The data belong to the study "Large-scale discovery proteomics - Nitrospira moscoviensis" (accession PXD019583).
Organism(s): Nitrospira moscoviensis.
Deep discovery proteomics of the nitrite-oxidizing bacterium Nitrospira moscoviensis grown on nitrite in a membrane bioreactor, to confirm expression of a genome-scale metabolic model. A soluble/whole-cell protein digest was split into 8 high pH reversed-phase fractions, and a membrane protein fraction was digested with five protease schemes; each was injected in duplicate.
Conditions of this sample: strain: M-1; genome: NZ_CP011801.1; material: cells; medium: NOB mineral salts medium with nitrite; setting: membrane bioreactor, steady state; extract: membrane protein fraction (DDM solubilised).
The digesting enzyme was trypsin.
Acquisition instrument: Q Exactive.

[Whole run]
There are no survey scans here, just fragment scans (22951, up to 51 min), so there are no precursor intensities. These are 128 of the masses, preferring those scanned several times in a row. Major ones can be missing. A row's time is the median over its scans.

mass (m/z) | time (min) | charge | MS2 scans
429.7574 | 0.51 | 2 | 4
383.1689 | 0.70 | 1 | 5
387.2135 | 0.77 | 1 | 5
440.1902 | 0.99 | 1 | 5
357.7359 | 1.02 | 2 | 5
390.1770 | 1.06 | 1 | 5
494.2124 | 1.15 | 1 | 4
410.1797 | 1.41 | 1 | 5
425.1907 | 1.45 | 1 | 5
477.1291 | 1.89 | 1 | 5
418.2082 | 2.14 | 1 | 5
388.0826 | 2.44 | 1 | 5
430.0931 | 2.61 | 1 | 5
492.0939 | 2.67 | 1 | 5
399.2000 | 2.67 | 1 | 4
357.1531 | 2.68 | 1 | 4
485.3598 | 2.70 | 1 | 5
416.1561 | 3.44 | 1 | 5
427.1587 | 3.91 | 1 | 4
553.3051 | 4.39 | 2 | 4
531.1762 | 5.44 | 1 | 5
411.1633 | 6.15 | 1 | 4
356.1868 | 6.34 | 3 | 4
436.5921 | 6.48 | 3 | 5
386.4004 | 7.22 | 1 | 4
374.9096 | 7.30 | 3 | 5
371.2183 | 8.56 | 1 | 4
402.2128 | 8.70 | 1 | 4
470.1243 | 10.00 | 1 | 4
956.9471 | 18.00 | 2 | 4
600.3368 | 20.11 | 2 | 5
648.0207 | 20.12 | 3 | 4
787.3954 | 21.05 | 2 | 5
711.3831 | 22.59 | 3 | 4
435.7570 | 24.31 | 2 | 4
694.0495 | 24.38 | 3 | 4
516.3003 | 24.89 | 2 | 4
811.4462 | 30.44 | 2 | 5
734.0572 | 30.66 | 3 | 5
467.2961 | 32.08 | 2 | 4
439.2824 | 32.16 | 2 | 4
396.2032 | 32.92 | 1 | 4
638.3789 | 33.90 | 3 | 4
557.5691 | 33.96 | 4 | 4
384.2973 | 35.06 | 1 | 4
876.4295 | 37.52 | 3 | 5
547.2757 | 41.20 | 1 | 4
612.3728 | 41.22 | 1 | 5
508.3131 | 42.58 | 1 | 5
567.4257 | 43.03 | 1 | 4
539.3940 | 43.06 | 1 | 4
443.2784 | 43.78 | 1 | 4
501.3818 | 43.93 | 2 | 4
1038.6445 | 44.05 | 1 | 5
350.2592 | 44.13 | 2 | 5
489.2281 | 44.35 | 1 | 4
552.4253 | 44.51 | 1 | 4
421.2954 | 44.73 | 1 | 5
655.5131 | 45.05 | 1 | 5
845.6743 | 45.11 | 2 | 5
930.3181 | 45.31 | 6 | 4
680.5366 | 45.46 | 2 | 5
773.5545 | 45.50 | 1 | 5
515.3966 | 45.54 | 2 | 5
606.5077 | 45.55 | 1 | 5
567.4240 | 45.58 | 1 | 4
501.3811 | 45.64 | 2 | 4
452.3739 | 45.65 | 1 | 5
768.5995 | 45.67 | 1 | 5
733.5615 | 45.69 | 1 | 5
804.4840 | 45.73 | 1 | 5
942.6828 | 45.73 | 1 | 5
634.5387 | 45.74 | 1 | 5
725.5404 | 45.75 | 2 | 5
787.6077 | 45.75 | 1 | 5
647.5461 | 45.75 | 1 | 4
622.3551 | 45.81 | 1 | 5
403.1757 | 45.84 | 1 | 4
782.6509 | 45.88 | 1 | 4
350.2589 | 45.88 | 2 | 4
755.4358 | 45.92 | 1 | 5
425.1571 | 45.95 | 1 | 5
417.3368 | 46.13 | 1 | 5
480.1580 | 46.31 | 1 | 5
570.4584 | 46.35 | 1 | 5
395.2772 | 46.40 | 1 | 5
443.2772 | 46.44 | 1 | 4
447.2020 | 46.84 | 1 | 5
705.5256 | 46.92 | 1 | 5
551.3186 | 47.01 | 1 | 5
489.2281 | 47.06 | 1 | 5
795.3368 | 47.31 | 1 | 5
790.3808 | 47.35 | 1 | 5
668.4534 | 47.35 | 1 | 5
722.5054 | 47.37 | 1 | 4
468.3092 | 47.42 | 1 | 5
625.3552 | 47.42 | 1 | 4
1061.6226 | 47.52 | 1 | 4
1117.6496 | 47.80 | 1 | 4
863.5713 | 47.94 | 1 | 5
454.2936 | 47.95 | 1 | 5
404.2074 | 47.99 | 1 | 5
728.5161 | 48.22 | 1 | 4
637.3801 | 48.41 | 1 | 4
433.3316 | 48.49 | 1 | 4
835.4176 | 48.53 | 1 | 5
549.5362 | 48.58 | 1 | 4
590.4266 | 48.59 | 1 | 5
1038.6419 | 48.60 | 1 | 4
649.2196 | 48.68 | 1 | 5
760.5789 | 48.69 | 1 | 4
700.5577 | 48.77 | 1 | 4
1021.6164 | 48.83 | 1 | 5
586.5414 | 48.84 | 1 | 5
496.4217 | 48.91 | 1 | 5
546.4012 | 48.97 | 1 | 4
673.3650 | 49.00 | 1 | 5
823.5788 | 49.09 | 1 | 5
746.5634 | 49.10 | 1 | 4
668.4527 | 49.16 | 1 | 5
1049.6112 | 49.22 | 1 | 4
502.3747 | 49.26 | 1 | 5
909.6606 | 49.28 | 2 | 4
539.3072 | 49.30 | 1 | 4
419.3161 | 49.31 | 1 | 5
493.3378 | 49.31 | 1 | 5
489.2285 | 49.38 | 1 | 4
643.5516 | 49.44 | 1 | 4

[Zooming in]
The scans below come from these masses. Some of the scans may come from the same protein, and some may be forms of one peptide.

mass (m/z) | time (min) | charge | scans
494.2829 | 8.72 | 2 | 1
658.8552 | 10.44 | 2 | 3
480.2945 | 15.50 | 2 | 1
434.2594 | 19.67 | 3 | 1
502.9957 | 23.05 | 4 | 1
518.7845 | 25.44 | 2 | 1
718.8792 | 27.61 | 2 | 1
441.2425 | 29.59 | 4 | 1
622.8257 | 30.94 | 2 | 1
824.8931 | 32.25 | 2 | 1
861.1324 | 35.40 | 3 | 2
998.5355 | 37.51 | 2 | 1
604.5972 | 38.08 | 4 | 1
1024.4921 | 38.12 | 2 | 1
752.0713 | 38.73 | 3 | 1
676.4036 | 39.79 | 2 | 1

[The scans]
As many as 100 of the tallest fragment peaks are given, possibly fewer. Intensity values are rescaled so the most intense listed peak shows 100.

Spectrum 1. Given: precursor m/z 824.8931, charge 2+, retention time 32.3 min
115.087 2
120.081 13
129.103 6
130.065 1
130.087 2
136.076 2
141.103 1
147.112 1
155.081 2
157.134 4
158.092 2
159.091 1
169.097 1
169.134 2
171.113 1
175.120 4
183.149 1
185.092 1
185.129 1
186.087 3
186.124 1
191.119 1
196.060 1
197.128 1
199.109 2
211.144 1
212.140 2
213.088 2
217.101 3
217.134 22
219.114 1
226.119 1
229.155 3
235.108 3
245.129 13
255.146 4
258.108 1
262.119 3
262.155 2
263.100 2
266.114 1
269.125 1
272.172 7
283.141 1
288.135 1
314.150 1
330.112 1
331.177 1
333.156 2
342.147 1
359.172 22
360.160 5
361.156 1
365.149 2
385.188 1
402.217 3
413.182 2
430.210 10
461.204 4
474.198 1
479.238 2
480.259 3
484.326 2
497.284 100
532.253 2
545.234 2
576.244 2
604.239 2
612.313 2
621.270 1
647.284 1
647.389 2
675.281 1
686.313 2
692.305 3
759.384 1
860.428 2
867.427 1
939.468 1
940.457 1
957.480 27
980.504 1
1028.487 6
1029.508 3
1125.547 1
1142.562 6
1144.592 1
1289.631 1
Call: FDPFNAPTFDPGAPR (99%)
Source protein: TonB-dependent receptor (NITMOv2_1614, A0A0K2GAR6)
Fragment annotation: imm(F) (120.081); int. AP-CO (141.103); int. PG (155.081); y1-NH3 (158.092); int. AP (169.097); int. PT-CO (171.113); y1 (175.120); int. DP-CO (185.092); int. NA (186.087); int. PT (199.109); int. DP (213.088); int. PF-CO (217.134); int. PGA (226.119); a2 (235.108); int. PF (245.129); y2-NH3 (255.146); int. FN (262.119); b2 (263.100); y2 (272.172); int. NAP (283.141); int. FNA (333.156); b3-H2O (342.147); int. PFN (359.172); b3 (360.160); int. PFNA (430.210); int. PTFD (461.204); int. DPFN (474.198); y5-NH3 (480.259); y5 (497.284); b5-NH3 (604.239); y6 (612.313); b5 (621.270); b6-NH3 (675.281); b6 (692.305); y7 (759.384); y8 (860.428); y9-H2O (939.468); y9-NH3 (940.457); y9 (957.480); y11-NH3 (1125.547); y11 (1142.562); y12 (1289.631)

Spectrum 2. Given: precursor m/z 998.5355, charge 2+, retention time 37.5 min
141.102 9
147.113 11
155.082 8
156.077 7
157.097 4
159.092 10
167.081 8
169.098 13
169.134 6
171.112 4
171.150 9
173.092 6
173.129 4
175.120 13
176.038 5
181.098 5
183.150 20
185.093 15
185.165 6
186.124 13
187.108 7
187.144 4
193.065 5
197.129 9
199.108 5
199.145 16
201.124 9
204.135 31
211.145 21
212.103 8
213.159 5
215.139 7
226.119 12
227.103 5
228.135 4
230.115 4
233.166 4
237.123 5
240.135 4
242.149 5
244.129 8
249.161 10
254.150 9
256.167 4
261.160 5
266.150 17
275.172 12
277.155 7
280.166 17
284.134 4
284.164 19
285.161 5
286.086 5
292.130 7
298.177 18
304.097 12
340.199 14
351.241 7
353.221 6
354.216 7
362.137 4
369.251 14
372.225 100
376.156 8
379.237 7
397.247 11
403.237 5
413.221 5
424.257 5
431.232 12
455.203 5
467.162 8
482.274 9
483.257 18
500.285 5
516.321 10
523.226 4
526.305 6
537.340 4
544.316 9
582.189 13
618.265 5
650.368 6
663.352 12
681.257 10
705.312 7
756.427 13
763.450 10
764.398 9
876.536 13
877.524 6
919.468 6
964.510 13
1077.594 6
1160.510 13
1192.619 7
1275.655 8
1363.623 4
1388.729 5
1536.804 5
Call: LPSVFLM[+15.9949]DLSLTYQPAGK (90%)
Source protein: TonB-dependent receptor (NITMOv2_1614, A0A0K2GAR6)
Fragment annotation: y1 (147.113); a2 (183.150); y2-H2O (186.124); y2-NH3 (187.108); y2 (204.135); b2 (211.145); int. PAG (226.119); y3 (275.172); b3-H2O (280.166); b3 (298.177); y4-H2O (354.216); a4 (369.251); y4 (372.225); int. LM[+15.9949]D (376.156); b4-H2O (379.237); b4 (397.247); int. PSVF (431.232); y5-NH3 (483.257); y5 (500.285); a5 (516.321); int. FLM[+15.9949]D (523.226); b5-H2O (526.305); b5 (544.316); y6 (663.352); y7 (764.398); b8 (919.468); y9 (964.510); y10 (1077.594); y11 (1192.619); y12-CH4SO (1275.655)

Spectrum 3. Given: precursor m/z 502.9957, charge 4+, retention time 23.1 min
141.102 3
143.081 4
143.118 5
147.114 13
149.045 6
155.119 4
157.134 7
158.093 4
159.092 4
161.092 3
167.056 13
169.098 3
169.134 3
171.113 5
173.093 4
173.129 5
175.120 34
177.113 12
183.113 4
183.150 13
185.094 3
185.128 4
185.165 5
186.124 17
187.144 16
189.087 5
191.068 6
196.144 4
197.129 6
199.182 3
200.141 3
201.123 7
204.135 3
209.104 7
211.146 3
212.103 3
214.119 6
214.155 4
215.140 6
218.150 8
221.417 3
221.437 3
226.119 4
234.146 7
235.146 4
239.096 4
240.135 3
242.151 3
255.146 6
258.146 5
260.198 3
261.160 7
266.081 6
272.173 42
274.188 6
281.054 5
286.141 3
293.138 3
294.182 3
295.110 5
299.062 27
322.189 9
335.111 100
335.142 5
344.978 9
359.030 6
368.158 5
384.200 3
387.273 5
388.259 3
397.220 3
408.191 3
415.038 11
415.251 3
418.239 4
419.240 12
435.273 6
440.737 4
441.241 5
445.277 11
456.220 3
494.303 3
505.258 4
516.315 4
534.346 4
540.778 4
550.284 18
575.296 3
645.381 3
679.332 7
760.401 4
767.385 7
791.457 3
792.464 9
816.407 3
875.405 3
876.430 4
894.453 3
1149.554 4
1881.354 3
Call: STHRGVELEASYEMFPR (99%)
Source protein: TonB-dependent receptor (NITMOv2_1614, A0A0K2GAR6)
Fragment annotation: y1-NH3 (158.093); a2 (161.092); y1 (175.120); b2 (189.087); y2-NH3 (255.146); y2 (272.173); int. GVE (286.141); b7++ (384.200); y3 (419.240); b8++ (440.737); b8++ M+1 (441.241); b9++ (505.258); b10++ (540.778); y4 (550.284); b11-H2O++ (575.296); y5 (679.332); b7 (767.385)

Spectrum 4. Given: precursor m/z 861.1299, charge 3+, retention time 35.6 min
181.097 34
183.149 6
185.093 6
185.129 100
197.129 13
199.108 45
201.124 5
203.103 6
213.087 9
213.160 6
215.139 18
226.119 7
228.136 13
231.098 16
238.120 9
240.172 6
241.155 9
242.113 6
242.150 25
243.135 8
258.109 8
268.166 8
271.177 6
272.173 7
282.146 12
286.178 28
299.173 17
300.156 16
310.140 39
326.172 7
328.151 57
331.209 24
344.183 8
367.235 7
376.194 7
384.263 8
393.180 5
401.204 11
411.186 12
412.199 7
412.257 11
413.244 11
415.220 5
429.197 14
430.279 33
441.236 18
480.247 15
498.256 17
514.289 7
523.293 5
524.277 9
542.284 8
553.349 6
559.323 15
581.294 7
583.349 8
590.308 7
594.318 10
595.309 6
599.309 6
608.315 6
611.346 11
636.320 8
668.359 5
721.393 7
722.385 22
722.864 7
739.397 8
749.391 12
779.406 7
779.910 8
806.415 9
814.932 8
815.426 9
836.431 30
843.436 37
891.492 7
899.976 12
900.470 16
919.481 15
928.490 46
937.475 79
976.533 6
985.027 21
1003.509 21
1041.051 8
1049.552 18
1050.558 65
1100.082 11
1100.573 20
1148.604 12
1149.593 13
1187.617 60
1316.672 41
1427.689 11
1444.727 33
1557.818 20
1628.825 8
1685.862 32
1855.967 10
Call: AITPTELGIGALQEHLTNYEVGVR (99%)
Source protein: TonB-dependent receptor (NITMOv2_1614, A0A0K2GAR6)
Fragment annotation: int. TP-H2O (181.097); b2 (185.129); int. IT-H2O (197.129); int. TP (199.108); int. TE-CO (203.103); int. TE-H2O (213.087); int. IT (215.139); int. GIG (228.136); int. TE (231.098); int. LQ (242.150); int. EL (243.135); int. QE (258.109); b3-H2O (268.166); int. TPT-H2O (282.146); b3 (286.178); int. GIGA (299.173); int. TPT (300.156); int. PTE-H2O (310.140); int. TEL-H2O (326.172); int. PTE (328.151); y3 (331.209); int. TEL (344.183); int. TELG (401.204); int. TPTE (429.197); y4 (430.279); int. PTEL (441.236); int. PTELG (498.256); y5 (559.323); y10++ (594.318); b6-H2O (595.309); y6 (722.385); y12++ (722.864); y13++ (779.406); y13++ M+1 (779.910); y14-NH3++ (806.415); y14++ (814.932); y14++ M+1 (815.426); y7 (836.431); y15++ (843.436); y16++ (899.976); y16++ M+1 (900.470); y17++ (928.490); y8 (937.475); y18++ (985.027); b19-NH3++ (1003.509); y19-NH3++ (1041.051); y19++ (1049.552); y9 (1050.558); y20++ (1100.082); y21++ (1148.604); y10 (1187.617); y11 (1316.672); y12-NH3 (1427.689); y12 (1444.727); y13 (1557.818); y14 (1628.825); y15 (1685.862); y17 (1855.967)

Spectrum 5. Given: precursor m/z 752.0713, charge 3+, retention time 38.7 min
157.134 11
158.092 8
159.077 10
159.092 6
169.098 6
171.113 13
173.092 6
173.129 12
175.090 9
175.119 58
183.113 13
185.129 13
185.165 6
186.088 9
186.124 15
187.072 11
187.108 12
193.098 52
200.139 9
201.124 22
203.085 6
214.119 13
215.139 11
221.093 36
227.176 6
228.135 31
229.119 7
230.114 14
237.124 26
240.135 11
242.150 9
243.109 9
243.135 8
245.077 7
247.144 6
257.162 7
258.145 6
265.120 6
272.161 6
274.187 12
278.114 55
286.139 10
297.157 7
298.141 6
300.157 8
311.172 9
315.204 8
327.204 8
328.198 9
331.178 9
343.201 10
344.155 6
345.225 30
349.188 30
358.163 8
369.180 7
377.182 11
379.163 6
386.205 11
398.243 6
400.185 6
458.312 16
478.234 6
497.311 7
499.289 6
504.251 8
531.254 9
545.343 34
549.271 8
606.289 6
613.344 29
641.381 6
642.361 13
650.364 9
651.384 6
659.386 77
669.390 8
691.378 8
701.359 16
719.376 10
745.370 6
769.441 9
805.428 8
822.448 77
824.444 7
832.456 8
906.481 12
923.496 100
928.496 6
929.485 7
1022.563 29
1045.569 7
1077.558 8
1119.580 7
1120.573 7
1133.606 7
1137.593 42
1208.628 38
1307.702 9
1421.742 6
Call: GYGVTAGILNVADVTYNSLAVR at M+1 (99%)
Source protein: TonB-dependent receptor (NITMOv2_1614, A0A0K2GAR6)
Fragment annotation: int. LA-CO (157.134); y1-NH3 (158.092); int. AD-CO (159.077); int. GI (171.113); int. TA (173.092); int. VT-CO (173.129); y1 (175.119); int. VT-H2O (183.113); int. LA (185.129); int. NV-CO (186.124); int. AD (187.072); a2 (193.098); int. LN-CO (200.139); int. VT (201.124); b2-H2O (203.085); int. NV (214.119); b2 (221.093); int. IL (227.176); int. LN (228.135); int. TAG (230.114); int. TY-CO (237.124); int. GVT-H2O (240.135); int. AGI (242.150); y2-NH3 (257.162); int. GVT (258.145); int. TY (265.120); int. VTA (272.161); y2 (274.187); b3 (278.114); int. VAD (286.139); int. LNV (327.204); y3-NH3 (328.198); int. TAGI (343.201); y3 (345.225); a4 (349.188); b4 (377.182); int. TYN (379.163); int. NSLA (386.205); int. GILN (398.243); int. NVAD (400.185); y4 (458.312); b5 (478.234); b6-H2O (531.254); y5 (545.343); b6 (549.271); b7 (606.289); y6-H2O (641.381); y6-NH3 (642.361); y6 (659.386); a8 (691.378); b8-H2O (701.359); b8 (719.376); y7-NH3 (805.428); y7 (822.448); b9 (832.456); y8 (923.496); b10-H2O (928.496); y9 (1022.563); b11 (1045.569); y10-H2O (1119.580); y10-NH3 (1120.573); y10 (1137.593); y11 (1208.628); y12 (1307.702); y13 (1421.742)

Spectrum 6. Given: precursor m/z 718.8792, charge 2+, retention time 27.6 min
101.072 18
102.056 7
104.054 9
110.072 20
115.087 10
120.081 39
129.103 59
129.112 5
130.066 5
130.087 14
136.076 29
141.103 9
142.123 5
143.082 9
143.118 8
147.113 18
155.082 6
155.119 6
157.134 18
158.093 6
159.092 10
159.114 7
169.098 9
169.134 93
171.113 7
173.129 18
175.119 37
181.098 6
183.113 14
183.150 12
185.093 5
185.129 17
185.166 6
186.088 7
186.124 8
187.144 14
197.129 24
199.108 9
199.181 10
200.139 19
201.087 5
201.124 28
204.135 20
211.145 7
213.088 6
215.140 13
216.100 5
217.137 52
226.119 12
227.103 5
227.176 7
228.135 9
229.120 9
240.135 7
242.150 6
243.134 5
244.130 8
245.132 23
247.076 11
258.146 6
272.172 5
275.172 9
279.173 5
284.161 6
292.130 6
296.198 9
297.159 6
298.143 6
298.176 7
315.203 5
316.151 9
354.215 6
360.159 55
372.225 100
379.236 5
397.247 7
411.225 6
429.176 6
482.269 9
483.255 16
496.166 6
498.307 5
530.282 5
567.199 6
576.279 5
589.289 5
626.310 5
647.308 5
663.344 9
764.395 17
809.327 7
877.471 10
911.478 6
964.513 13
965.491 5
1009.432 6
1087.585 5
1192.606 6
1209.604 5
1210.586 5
Against scan 2, the neutral mass is about 559.31 Da lighter. Shared peaks include scan 2's y1, y2, y3, y4, y6, y7 and y9. Moved by the same mass: scan 2's b8 to 360.159 (b3 here).
Call: LMDLSLTYQPAGK (99%)
Source protein: TonB-dependent receptor (NITMOv2_1614, A0A0K2GAR6)
Fragment annotation: imm(Q) (101.072); imm(M) (104.054); y1-H2O (129.103); y1-NH3 (130.087); imm(Y) (136.076); y1 (147.113); y2-H2O (186.124); y2 (204.135); a2 (217.137); int. PAG (226.119); b2 (245.132); y3-NH3 (258.146); y3 (275.172); int. QPA (297.159); int. DLS-H2O (298.143); int. DLS (316.151); y4-H2O (354.215); b3 (360.159); y4 (372.225); y5-NH3 (483.255); y6 (663.344); y7 (764.395); y9 (964.513)

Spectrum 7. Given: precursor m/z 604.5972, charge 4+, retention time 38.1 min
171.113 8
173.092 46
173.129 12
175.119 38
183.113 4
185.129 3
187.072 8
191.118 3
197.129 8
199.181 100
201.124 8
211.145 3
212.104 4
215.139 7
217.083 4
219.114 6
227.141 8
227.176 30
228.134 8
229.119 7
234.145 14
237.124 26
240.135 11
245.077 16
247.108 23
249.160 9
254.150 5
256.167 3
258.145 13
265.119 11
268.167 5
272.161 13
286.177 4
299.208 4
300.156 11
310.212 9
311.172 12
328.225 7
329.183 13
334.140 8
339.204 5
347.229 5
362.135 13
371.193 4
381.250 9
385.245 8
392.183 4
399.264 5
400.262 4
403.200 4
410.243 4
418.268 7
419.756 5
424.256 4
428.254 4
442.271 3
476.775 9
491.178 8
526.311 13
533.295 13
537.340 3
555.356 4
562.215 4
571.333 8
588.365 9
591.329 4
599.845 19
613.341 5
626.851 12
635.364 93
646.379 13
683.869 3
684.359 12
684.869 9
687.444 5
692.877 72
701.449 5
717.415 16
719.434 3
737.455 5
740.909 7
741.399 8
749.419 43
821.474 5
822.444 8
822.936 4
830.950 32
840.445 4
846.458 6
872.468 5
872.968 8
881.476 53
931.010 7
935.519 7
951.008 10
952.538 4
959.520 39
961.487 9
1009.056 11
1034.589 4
Call: LITAVGVTYLDAFVNHLSAVRR (99%)
Source protein: TonB-dependent receptor (NITMOv2_1614, A0A0K2GAR6)
Fragment annotation: int. AV (171.113); int. TA (173.092); int. VT-CO (173.129); y1 (175.119); int. VT-H2O (183.113); int. DA (187.072); int. AF-CO (191.118); int. IT-H2O (197.129); a2 (199.181); int. VT (201.124); int. IT (215.139); int. AF (219.114); b2 (227.176); int. AVG (228.134); int. LD (229.119); int. TY-CO (237.124); int. GVT-H2O (240.135); int. TY-H2O (247.108); int. TAV-H2O (254.150); int. VGV (256.167); int. GVT (258.145); int. TY (265.119); int. ITA-H2O (268.167); int. TAV (272.161); int. ITA (286.177); int. LDA (300.156); b3-H2O (310.212); b3 (328.225); int. TAVG (329.183); int. DAF (334.140); b4-H2O (381.250); int. ITAV (385.245); int. YLD (392.183); b4 (399.264); y7++ (419.756); y8++ (476.775); y9++ (526.311); b6-H2O (537.340); b6 (555.356); y5-NH3 (571.333); y10-NH3++ (591.329); y10++ (599.845); y11-NH3++ (626.851); y11++ (635.364); y12-H2O++ (683.869); y12-NH3++ (684.359); y12++ (692.877); y6 (701.449); b8-H2O (737.455); y13-NH3++ (740.909); y13++ (749.419); y7-NH3 (821.474); y14-NH3++ (822.444); y14++ (830.950); y15-H2O++ (872.468); y15-NH3++ (872.968); y15++ (881.476); y16++ (931.010); y8-NH3 (935.519); y17-NH3++ (951.008); y8 (952.538); y17++ (959.520); y18++ (1009.056); y9-NH3 (1034.589)

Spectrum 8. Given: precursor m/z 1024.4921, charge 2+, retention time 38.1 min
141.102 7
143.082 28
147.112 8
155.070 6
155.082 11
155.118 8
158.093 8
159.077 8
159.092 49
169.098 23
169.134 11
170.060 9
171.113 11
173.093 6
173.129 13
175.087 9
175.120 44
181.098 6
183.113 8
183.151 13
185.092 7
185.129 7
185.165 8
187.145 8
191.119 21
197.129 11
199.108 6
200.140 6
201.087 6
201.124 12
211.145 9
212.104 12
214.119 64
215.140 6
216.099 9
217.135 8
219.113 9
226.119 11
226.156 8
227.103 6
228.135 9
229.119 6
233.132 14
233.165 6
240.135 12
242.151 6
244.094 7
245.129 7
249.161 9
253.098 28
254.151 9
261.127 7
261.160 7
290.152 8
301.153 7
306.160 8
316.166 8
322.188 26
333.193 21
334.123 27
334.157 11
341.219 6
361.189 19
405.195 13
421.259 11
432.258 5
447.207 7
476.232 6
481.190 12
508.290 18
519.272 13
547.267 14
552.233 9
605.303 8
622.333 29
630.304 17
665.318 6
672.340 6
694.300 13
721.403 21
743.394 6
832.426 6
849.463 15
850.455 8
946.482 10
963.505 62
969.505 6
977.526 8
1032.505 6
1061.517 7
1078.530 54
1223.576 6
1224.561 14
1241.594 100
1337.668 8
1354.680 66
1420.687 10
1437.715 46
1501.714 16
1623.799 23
Call: AAAFWM[+15.9949]IYDNQVNSVFR (99%)
Source protein: TonB-dependent receptor (NITMOv2_1614, A0A0K2GAR6)
Fragment annotation: b2 (143.082); y1-NH3 (158.093); imm(W) (159.092); y1 (175.120); int. AF-CO (191.119); int. QV-CO (200.140); b3 (214.119); int. AF (219.113); int. QV (228.135); int. M[+15.9949]I-CO (233.132); int. M[+15.9949]I (261.127); int. AAF (290.152); int. VNS (301.153); int. FW-CO (306.160); y2 (322.188); a4 (333.193); int. WM[+15.9949] (334.123); int. FW (334.157); b4 (361.189); int. AFW (405.195); y3 (421.259); int. WM[+15.9949]I (447.207); int. AAFW (476.232); int. FWM[+15.9949] (481.190); y4 (508.290); a5 (519.272); b5 (547.267); int. AFWM[+15.9949] (552.233); y5-NH3 (605.303); y5 (622.333); b6-CH4SO (630.304); b6 (694.300); y6 (721.403); b7-CH4SO (743.394); y7-NH3 (832.426); y7 (849.463); y8-NH3 (946.482); y8 (963.505); y9 (1078.530); y10-H2O (1223.576); y10-NH3 (1224.561); y10 (1241.594); y11 (1354.680); y12-CH4SO (1437.715); y12 (1501.714); y13-CH4SO (1623.799)

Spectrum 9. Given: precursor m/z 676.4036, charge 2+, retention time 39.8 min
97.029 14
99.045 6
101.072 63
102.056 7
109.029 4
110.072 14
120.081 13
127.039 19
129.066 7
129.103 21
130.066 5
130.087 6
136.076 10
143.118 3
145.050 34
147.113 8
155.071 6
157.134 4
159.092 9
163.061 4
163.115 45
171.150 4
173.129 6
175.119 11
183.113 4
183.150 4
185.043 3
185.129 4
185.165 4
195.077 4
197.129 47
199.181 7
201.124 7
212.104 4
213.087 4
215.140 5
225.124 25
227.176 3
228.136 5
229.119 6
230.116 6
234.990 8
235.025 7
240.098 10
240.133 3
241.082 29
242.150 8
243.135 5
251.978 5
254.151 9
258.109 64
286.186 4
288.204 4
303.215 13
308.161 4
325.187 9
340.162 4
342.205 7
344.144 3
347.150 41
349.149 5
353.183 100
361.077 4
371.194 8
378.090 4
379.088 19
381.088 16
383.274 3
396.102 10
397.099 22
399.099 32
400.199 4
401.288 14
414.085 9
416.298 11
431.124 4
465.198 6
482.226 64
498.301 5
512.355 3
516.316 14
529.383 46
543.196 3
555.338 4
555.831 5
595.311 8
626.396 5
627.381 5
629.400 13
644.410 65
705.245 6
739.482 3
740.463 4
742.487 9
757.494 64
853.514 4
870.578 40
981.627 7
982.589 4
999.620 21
Call: [-17.0265]-QIQELIDLLRK (99%)
Source protein: Biotin carboxyl carrier protein of acetyl-CoA carboxylase (accB, A0A0K2GC14)
Fragment annotation: imm(Q) (101.072); imm(E) (102.056); y1-H2O (129.103); y1-NH3 (130.087); y1 (147.113); a2 (197.129); int. LI-CO (199.181); int. ID-CO (201.124); int. EL-CO (215.140); b2 (225.124); int. LI (227.176); int. ID (229.119); int. QE-CO (230.116); int. QE-H2O (240.098); int. IQ (242.150); int. EL (243.135); int. QE (258.109); y2-NH3 (286.186); y2 (303.215); a3 (325.187); int. LID (342.205); b3 (353.183); int. IQE (371.194); int. LLR (383.274); y3 (416.298); b4-NH3 (465.198); b4 (482.226); int. DLLR (498.301); y4-NH3 (512.355); y4 (529.383); y9-H2O++ (555.338); y9-NH3++ (555.831); b5 (595.311); y5-H2O (626.396); y5-NH3 (627.381); y5 (644.410); y6-H2O (739.482); y6-NH3 (740.463); y6 (757.494); y7 (870.578); y8-NH3 (982.589); y8 (999.620)

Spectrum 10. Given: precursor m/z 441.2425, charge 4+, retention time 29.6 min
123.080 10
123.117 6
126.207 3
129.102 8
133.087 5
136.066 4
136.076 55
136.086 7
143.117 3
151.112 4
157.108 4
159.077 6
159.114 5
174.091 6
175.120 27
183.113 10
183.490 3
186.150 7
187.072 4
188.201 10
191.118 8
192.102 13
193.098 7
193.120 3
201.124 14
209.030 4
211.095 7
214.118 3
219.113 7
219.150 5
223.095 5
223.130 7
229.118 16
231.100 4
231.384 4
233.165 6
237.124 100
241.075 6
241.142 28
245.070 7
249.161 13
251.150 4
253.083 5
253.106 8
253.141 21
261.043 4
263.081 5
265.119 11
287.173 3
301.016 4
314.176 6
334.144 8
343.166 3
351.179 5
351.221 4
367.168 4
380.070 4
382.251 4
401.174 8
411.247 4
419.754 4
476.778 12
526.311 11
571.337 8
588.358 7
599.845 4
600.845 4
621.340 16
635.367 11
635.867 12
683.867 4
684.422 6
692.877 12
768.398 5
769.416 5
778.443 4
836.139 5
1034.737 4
Against scan 7, the neutral mass is about 653.42 Da lighter. Recurring here: scan 7's y1, y7++, y8++, y9++, y10++, y11++ and y12++.
Call: TYLDAFVNHLSAVRR (99%)
Source protein: TonB-dependent receptor (NITMOv2_1614, A0A0K2GAR6)
Fragment annotation: imm(Y) (136.076); y1-H2O (157.108); y1 (175.120); a2 (237.124); b2 (265.119); int. VNH (351.179); y6++ (351.221); y7++ (419.754); y8++ (476.778); y9++ (526.311); y5-NH3 (571.337); y5 (588.358); y10++ (599.845); y11++ (635.367); y11++ M+1 (635.867); y12-H2O++ (683.867); y6-NH3 (684.422); y12++ (692.877)

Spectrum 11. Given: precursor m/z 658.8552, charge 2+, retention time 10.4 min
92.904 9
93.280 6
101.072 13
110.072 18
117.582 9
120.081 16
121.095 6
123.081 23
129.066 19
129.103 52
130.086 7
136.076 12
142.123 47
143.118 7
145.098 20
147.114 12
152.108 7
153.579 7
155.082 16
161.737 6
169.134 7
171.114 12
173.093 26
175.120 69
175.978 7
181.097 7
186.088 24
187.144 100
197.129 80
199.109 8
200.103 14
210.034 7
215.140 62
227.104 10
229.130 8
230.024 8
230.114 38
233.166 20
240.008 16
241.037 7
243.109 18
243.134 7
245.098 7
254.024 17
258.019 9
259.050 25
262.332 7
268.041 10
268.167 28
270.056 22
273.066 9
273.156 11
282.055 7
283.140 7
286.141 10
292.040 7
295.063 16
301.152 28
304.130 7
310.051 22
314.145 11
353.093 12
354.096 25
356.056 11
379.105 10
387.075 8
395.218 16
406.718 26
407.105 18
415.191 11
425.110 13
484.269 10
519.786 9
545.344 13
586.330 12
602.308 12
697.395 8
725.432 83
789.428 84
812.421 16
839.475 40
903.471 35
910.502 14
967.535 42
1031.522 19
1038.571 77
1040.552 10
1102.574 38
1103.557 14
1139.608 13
Call: unidentified

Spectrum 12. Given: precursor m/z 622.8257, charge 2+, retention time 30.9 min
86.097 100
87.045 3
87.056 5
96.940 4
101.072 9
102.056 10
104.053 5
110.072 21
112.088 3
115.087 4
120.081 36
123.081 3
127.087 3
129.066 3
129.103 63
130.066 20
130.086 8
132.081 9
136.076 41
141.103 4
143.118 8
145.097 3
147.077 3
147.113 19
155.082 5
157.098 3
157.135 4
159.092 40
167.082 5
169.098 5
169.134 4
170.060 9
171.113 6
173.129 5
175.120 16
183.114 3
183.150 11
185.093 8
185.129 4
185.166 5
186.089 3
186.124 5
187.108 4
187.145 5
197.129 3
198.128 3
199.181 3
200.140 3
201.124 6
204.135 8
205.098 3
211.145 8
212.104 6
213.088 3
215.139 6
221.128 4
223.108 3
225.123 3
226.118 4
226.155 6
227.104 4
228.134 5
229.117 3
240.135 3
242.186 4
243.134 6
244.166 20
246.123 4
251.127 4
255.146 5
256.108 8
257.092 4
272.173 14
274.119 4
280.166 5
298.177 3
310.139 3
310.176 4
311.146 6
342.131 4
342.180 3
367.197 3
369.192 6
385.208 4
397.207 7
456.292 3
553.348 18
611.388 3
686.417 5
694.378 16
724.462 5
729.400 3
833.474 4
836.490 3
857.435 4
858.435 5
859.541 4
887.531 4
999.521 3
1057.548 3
Call: WSLYPSISYK at M+1 (90%)
Source protein: TonB-dependent receptor (NITMOv2_1614, A0A0K2GAR6)
Fragment annotation: imm(L/I) (86.097); y1-H2O (129.103); y1-NH3 (130.086); imm(Y) (136.076); y1 (147.113); imm(W) (159.092); a2 (246.123); b2-H2O (256.108); b2 (274.119); int. PSI-H2O (280.166); int. PSI (298.177); y2 (310.176); b3-H2O (369.192); int. PSIS (385.208); y3 (397.207); y6 (694.378); y7 (857.435); y7 M+1 (858.435); y9 (1057.548)

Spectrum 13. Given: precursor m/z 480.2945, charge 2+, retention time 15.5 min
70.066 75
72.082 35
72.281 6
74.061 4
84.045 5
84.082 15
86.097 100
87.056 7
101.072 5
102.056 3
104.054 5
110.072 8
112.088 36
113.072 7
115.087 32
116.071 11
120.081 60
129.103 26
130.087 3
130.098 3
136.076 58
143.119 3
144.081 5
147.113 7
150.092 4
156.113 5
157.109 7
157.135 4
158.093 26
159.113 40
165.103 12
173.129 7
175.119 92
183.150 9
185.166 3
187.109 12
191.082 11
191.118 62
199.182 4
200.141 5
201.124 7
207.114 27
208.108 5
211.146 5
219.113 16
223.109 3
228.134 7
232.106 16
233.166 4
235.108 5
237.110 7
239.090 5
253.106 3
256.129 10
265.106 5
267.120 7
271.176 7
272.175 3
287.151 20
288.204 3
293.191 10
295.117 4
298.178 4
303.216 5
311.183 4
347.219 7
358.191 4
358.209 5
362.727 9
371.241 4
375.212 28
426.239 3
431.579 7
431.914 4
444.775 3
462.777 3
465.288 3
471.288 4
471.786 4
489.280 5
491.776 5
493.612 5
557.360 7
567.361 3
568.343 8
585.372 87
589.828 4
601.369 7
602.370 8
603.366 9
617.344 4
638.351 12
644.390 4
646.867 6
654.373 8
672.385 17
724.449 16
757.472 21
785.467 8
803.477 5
Call: AFRPISLR (95%)
Source protein: TonB-dependent receptor (NITMOv2_1614, A0A0K2GAR6)
Fragment annotation: imm(P) (70.066); imm(L/I) (86.097); imm(R-NH3) (112.088); imm(F) (120.081); y1-H2O (157.109); y1-NH3 (158.093); int. IS-CO (173.129); y1 (175.119); int. PI-CO (183.150); a2 (191.118); int. IS (201.124); int. PI (211.146); b2 (219.113); y2-NH3 (271.176); y2 (288.204); y5++ (293.191); int. PIS (298.178); a3 (347.219); b3-NH3 (358.191); y3-NH3 (358.209); y6-NH3++ (362.727); y6++ (371.241); b3 (375.212); y7++ (444.775); p-H2O++ (471.288); p-NH3++ (471.786); y5-H2O (567.361); y5-NH3 (568.343); y5 (585.372); a6 (644.390); b6-H2O (654.373); b6 (672.385); y6-NH3 (724.449); a7 (757.472); b7 (785.467)

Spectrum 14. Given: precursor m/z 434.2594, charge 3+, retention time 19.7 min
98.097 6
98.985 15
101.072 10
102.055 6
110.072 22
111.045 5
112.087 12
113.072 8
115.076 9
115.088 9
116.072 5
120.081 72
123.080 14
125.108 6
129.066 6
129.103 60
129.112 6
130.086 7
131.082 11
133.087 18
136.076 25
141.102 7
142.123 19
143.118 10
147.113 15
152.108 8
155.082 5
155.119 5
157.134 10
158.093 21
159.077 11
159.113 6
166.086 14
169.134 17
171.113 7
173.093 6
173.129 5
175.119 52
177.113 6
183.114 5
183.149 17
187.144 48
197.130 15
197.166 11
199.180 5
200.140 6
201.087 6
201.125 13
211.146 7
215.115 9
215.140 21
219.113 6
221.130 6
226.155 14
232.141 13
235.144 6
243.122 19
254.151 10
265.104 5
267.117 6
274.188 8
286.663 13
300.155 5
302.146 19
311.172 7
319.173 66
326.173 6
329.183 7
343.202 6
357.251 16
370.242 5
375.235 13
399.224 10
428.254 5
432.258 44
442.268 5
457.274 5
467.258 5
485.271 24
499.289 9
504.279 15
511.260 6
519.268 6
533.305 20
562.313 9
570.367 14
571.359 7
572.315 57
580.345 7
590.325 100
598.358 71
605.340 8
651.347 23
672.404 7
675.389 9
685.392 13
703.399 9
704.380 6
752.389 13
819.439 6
Call: KAEVGLIGTLSGR (99%)
Source protein: TonB-dependent receptor (NITMOv2_1614, A0A0K2GAR6)
Fragment annotation: imm(E) (102.055); imm(R-NH3) (112.087); imm(R) (129.112); y1-NH3 (158.093); y1 (175.119); b2-NH3 (183.114); b2 (200.140); y2-NH3 (215.115); y2 (232.141); y6-H2O++ (286.663); int. AEV (300.155); y3-NH3 (302.146); b3-H2O (311.172); y3 (319.173); b3 (329.183); y7-H2O++ (343.202); int. EVGL (399.224); b4 (428.254); y4 (432.258); b5-H2O (467.258); b5 (485.271); y5 (533.305); a6 (570.367); y6-H2O (572.315); b6-H2O (580.345); y6 (590.325); b6 (598.358)

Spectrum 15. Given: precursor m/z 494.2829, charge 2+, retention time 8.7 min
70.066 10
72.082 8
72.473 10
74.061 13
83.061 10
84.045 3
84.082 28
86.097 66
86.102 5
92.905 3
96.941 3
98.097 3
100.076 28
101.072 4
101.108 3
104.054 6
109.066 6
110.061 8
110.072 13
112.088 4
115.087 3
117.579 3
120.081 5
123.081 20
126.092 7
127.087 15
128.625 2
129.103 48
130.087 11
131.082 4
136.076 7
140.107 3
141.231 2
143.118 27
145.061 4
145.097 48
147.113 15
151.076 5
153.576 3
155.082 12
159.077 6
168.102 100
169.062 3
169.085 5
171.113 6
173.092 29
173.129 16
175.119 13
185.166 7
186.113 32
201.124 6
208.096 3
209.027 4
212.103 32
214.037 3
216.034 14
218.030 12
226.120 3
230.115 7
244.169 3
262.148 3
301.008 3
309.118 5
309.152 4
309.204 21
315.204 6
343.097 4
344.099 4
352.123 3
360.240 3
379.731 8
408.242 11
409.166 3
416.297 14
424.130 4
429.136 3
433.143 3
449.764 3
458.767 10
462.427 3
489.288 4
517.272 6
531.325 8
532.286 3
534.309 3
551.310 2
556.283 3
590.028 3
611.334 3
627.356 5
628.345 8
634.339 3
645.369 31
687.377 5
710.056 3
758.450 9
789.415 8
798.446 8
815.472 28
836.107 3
Call: ATGLNDRLK (99%)
Source protein: TonB-dependent receptor (NITMOv2_1614, A0A0K2GAR6)
Fragment annotation: imm(T) (74.061); imm(K-NH3) (84.082); imm(L/I) (86.097); imm(K) (101.108); imm(R-NH3) (112.088); y1-H2O (129.103); y1-NH3 (130.087); a2 (145.097); y1 (147.113); b2-H2O (155.082); b2 (173.092); b3-H2O (212.103); b3 (230.115); y6++ (379.731); y7++ (408.242); y3 (416.297); y8-H2O++ (449.764); y8++ (458.767); y4 (531.325); y5-H2O (627.356); y5-NH3 (628.345); y5 (645.369); y6 (758.450); y7-NH3 (798.446); y7 (815.472)

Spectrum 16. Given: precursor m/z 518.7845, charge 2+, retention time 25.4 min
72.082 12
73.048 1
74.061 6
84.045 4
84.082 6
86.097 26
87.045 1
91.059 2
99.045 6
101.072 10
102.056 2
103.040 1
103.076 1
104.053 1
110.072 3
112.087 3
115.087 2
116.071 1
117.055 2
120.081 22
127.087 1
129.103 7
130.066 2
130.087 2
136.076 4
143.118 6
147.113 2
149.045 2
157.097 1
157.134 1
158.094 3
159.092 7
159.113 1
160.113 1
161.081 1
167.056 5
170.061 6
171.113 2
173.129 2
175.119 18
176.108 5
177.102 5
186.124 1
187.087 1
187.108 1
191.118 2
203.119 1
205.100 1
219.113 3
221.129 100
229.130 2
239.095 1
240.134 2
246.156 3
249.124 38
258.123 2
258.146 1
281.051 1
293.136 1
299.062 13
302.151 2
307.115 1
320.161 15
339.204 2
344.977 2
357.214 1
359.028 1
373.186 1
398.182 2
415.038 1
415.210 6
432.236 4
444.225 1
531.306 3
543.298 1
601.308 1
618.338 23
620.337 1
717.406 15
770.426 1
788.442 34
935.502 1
Call: TFAVSVWAR (99%)
Source protein: TonB-dependent receptor (NITMOv2_1614, A0A0K2GAR6)
Fragment annotation: imm(V) (72.082); a1 (74.061); imm(R-NH3) (112.087); imm(F) (120.081); int. AV-CO (143.118); y1-NH3 (158.094); imm(W) (159.092); int. VS-CO (159.113); int. AV (171.113); y1 (175.119); int. VS (187.108); int. FA-CO (191.118); int. FA (219.113); a2 (221.129); y2-NH3 (229.130); int. AVS-H2O (240.134); y2 (246.156); b2 (249.124); int. WA (258.123); int. AVS (258.146); b3-H2O (302.151); b3 (320.161); int. AVSV (357.214); int. SVW (373.186); y3-NH3 (415.210); y3 (432.236); int. SVWA (444.225); y4 (531.306); y5-NH3 (601.308); y5 (618.338); y6 (717.406); y7-H2O (770.426); y7 (788.442)

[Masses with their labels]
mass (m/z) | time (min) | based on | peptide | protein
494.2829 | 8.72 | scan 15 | ATGLNDRLK | TonB-dependent receptor (A0A0K2GAR6)
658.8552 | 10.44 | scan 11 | unknown | -
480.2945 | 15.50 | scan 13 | AFRPISLR | TonB-dependent receptor (A0A0K2GAR6)
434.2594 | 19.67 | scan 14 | KAEVGLIGTLSGR | TonB-dependent receptor (A0A0K2GAR6)
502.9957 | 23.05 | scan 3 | STHRGVELEASYEMFPR | TonB-dependent receptor (A0A0K2GAR6)
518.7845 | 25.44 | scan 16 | TFAVSVWAR | TonB-dependent receptor (A0A0K2GAR6)
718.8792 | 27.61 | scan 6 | LMDLSLTYQPAGK | TonB-dependent receptor (A0A0K2GAR6)
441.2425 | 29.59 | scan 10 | TYLDAFVNHLSAVRR | TonB-dependent receptor (A0A0K2GAR6)
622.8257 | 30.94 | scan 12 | WSLYPSISYK at M+1 | TonB-dependent receptor (A0A0K2GAR6)
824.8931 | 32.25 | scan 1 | FDPFNAPTFDPGAPR | TonB-dependent receptor (A0A0K2GAR6)
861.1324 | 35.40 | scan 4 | AITPTELGIGALQEHLTNYEVGVR | TonB-dependent receptor (A0A0K2GAR6)
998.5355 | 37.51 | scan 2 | LPSVFLM[+15.9949]DLSLTYQPAGK | TonB-dependent receptor (A0A0K2GAR6)
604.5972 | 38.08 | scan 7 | LITAVGVTYLDAFVNHLSAVRR | TonB-dependent receptor (A0A0K2GAR6)
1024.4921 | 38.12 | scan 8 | AAAFWM[+15.9949]IYDNQVNSVFR | TonB-dependent receptor (A0A0K2GAR6)
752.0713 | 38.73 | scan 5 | GYGVTAGILNVADVTYNSLAVR at M+1 | TonB-dependent receptor (A0A0K2GAR6)
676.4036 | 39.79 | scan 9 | [-17.0265]-QIQELIDLLRK | accB

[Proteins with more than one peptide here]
- Scans 1, 2, 3, 4, 5, 6, 7, 8, 10, 12, 13, 14, 15 and 16: 14 peptides of TonB-dependent receptor (NITMOv2_1614, A0A0K2GAR6). These scans cover residues 488-528, 531-547, 560-598, 615-636 and 651-714 of its 715 residues.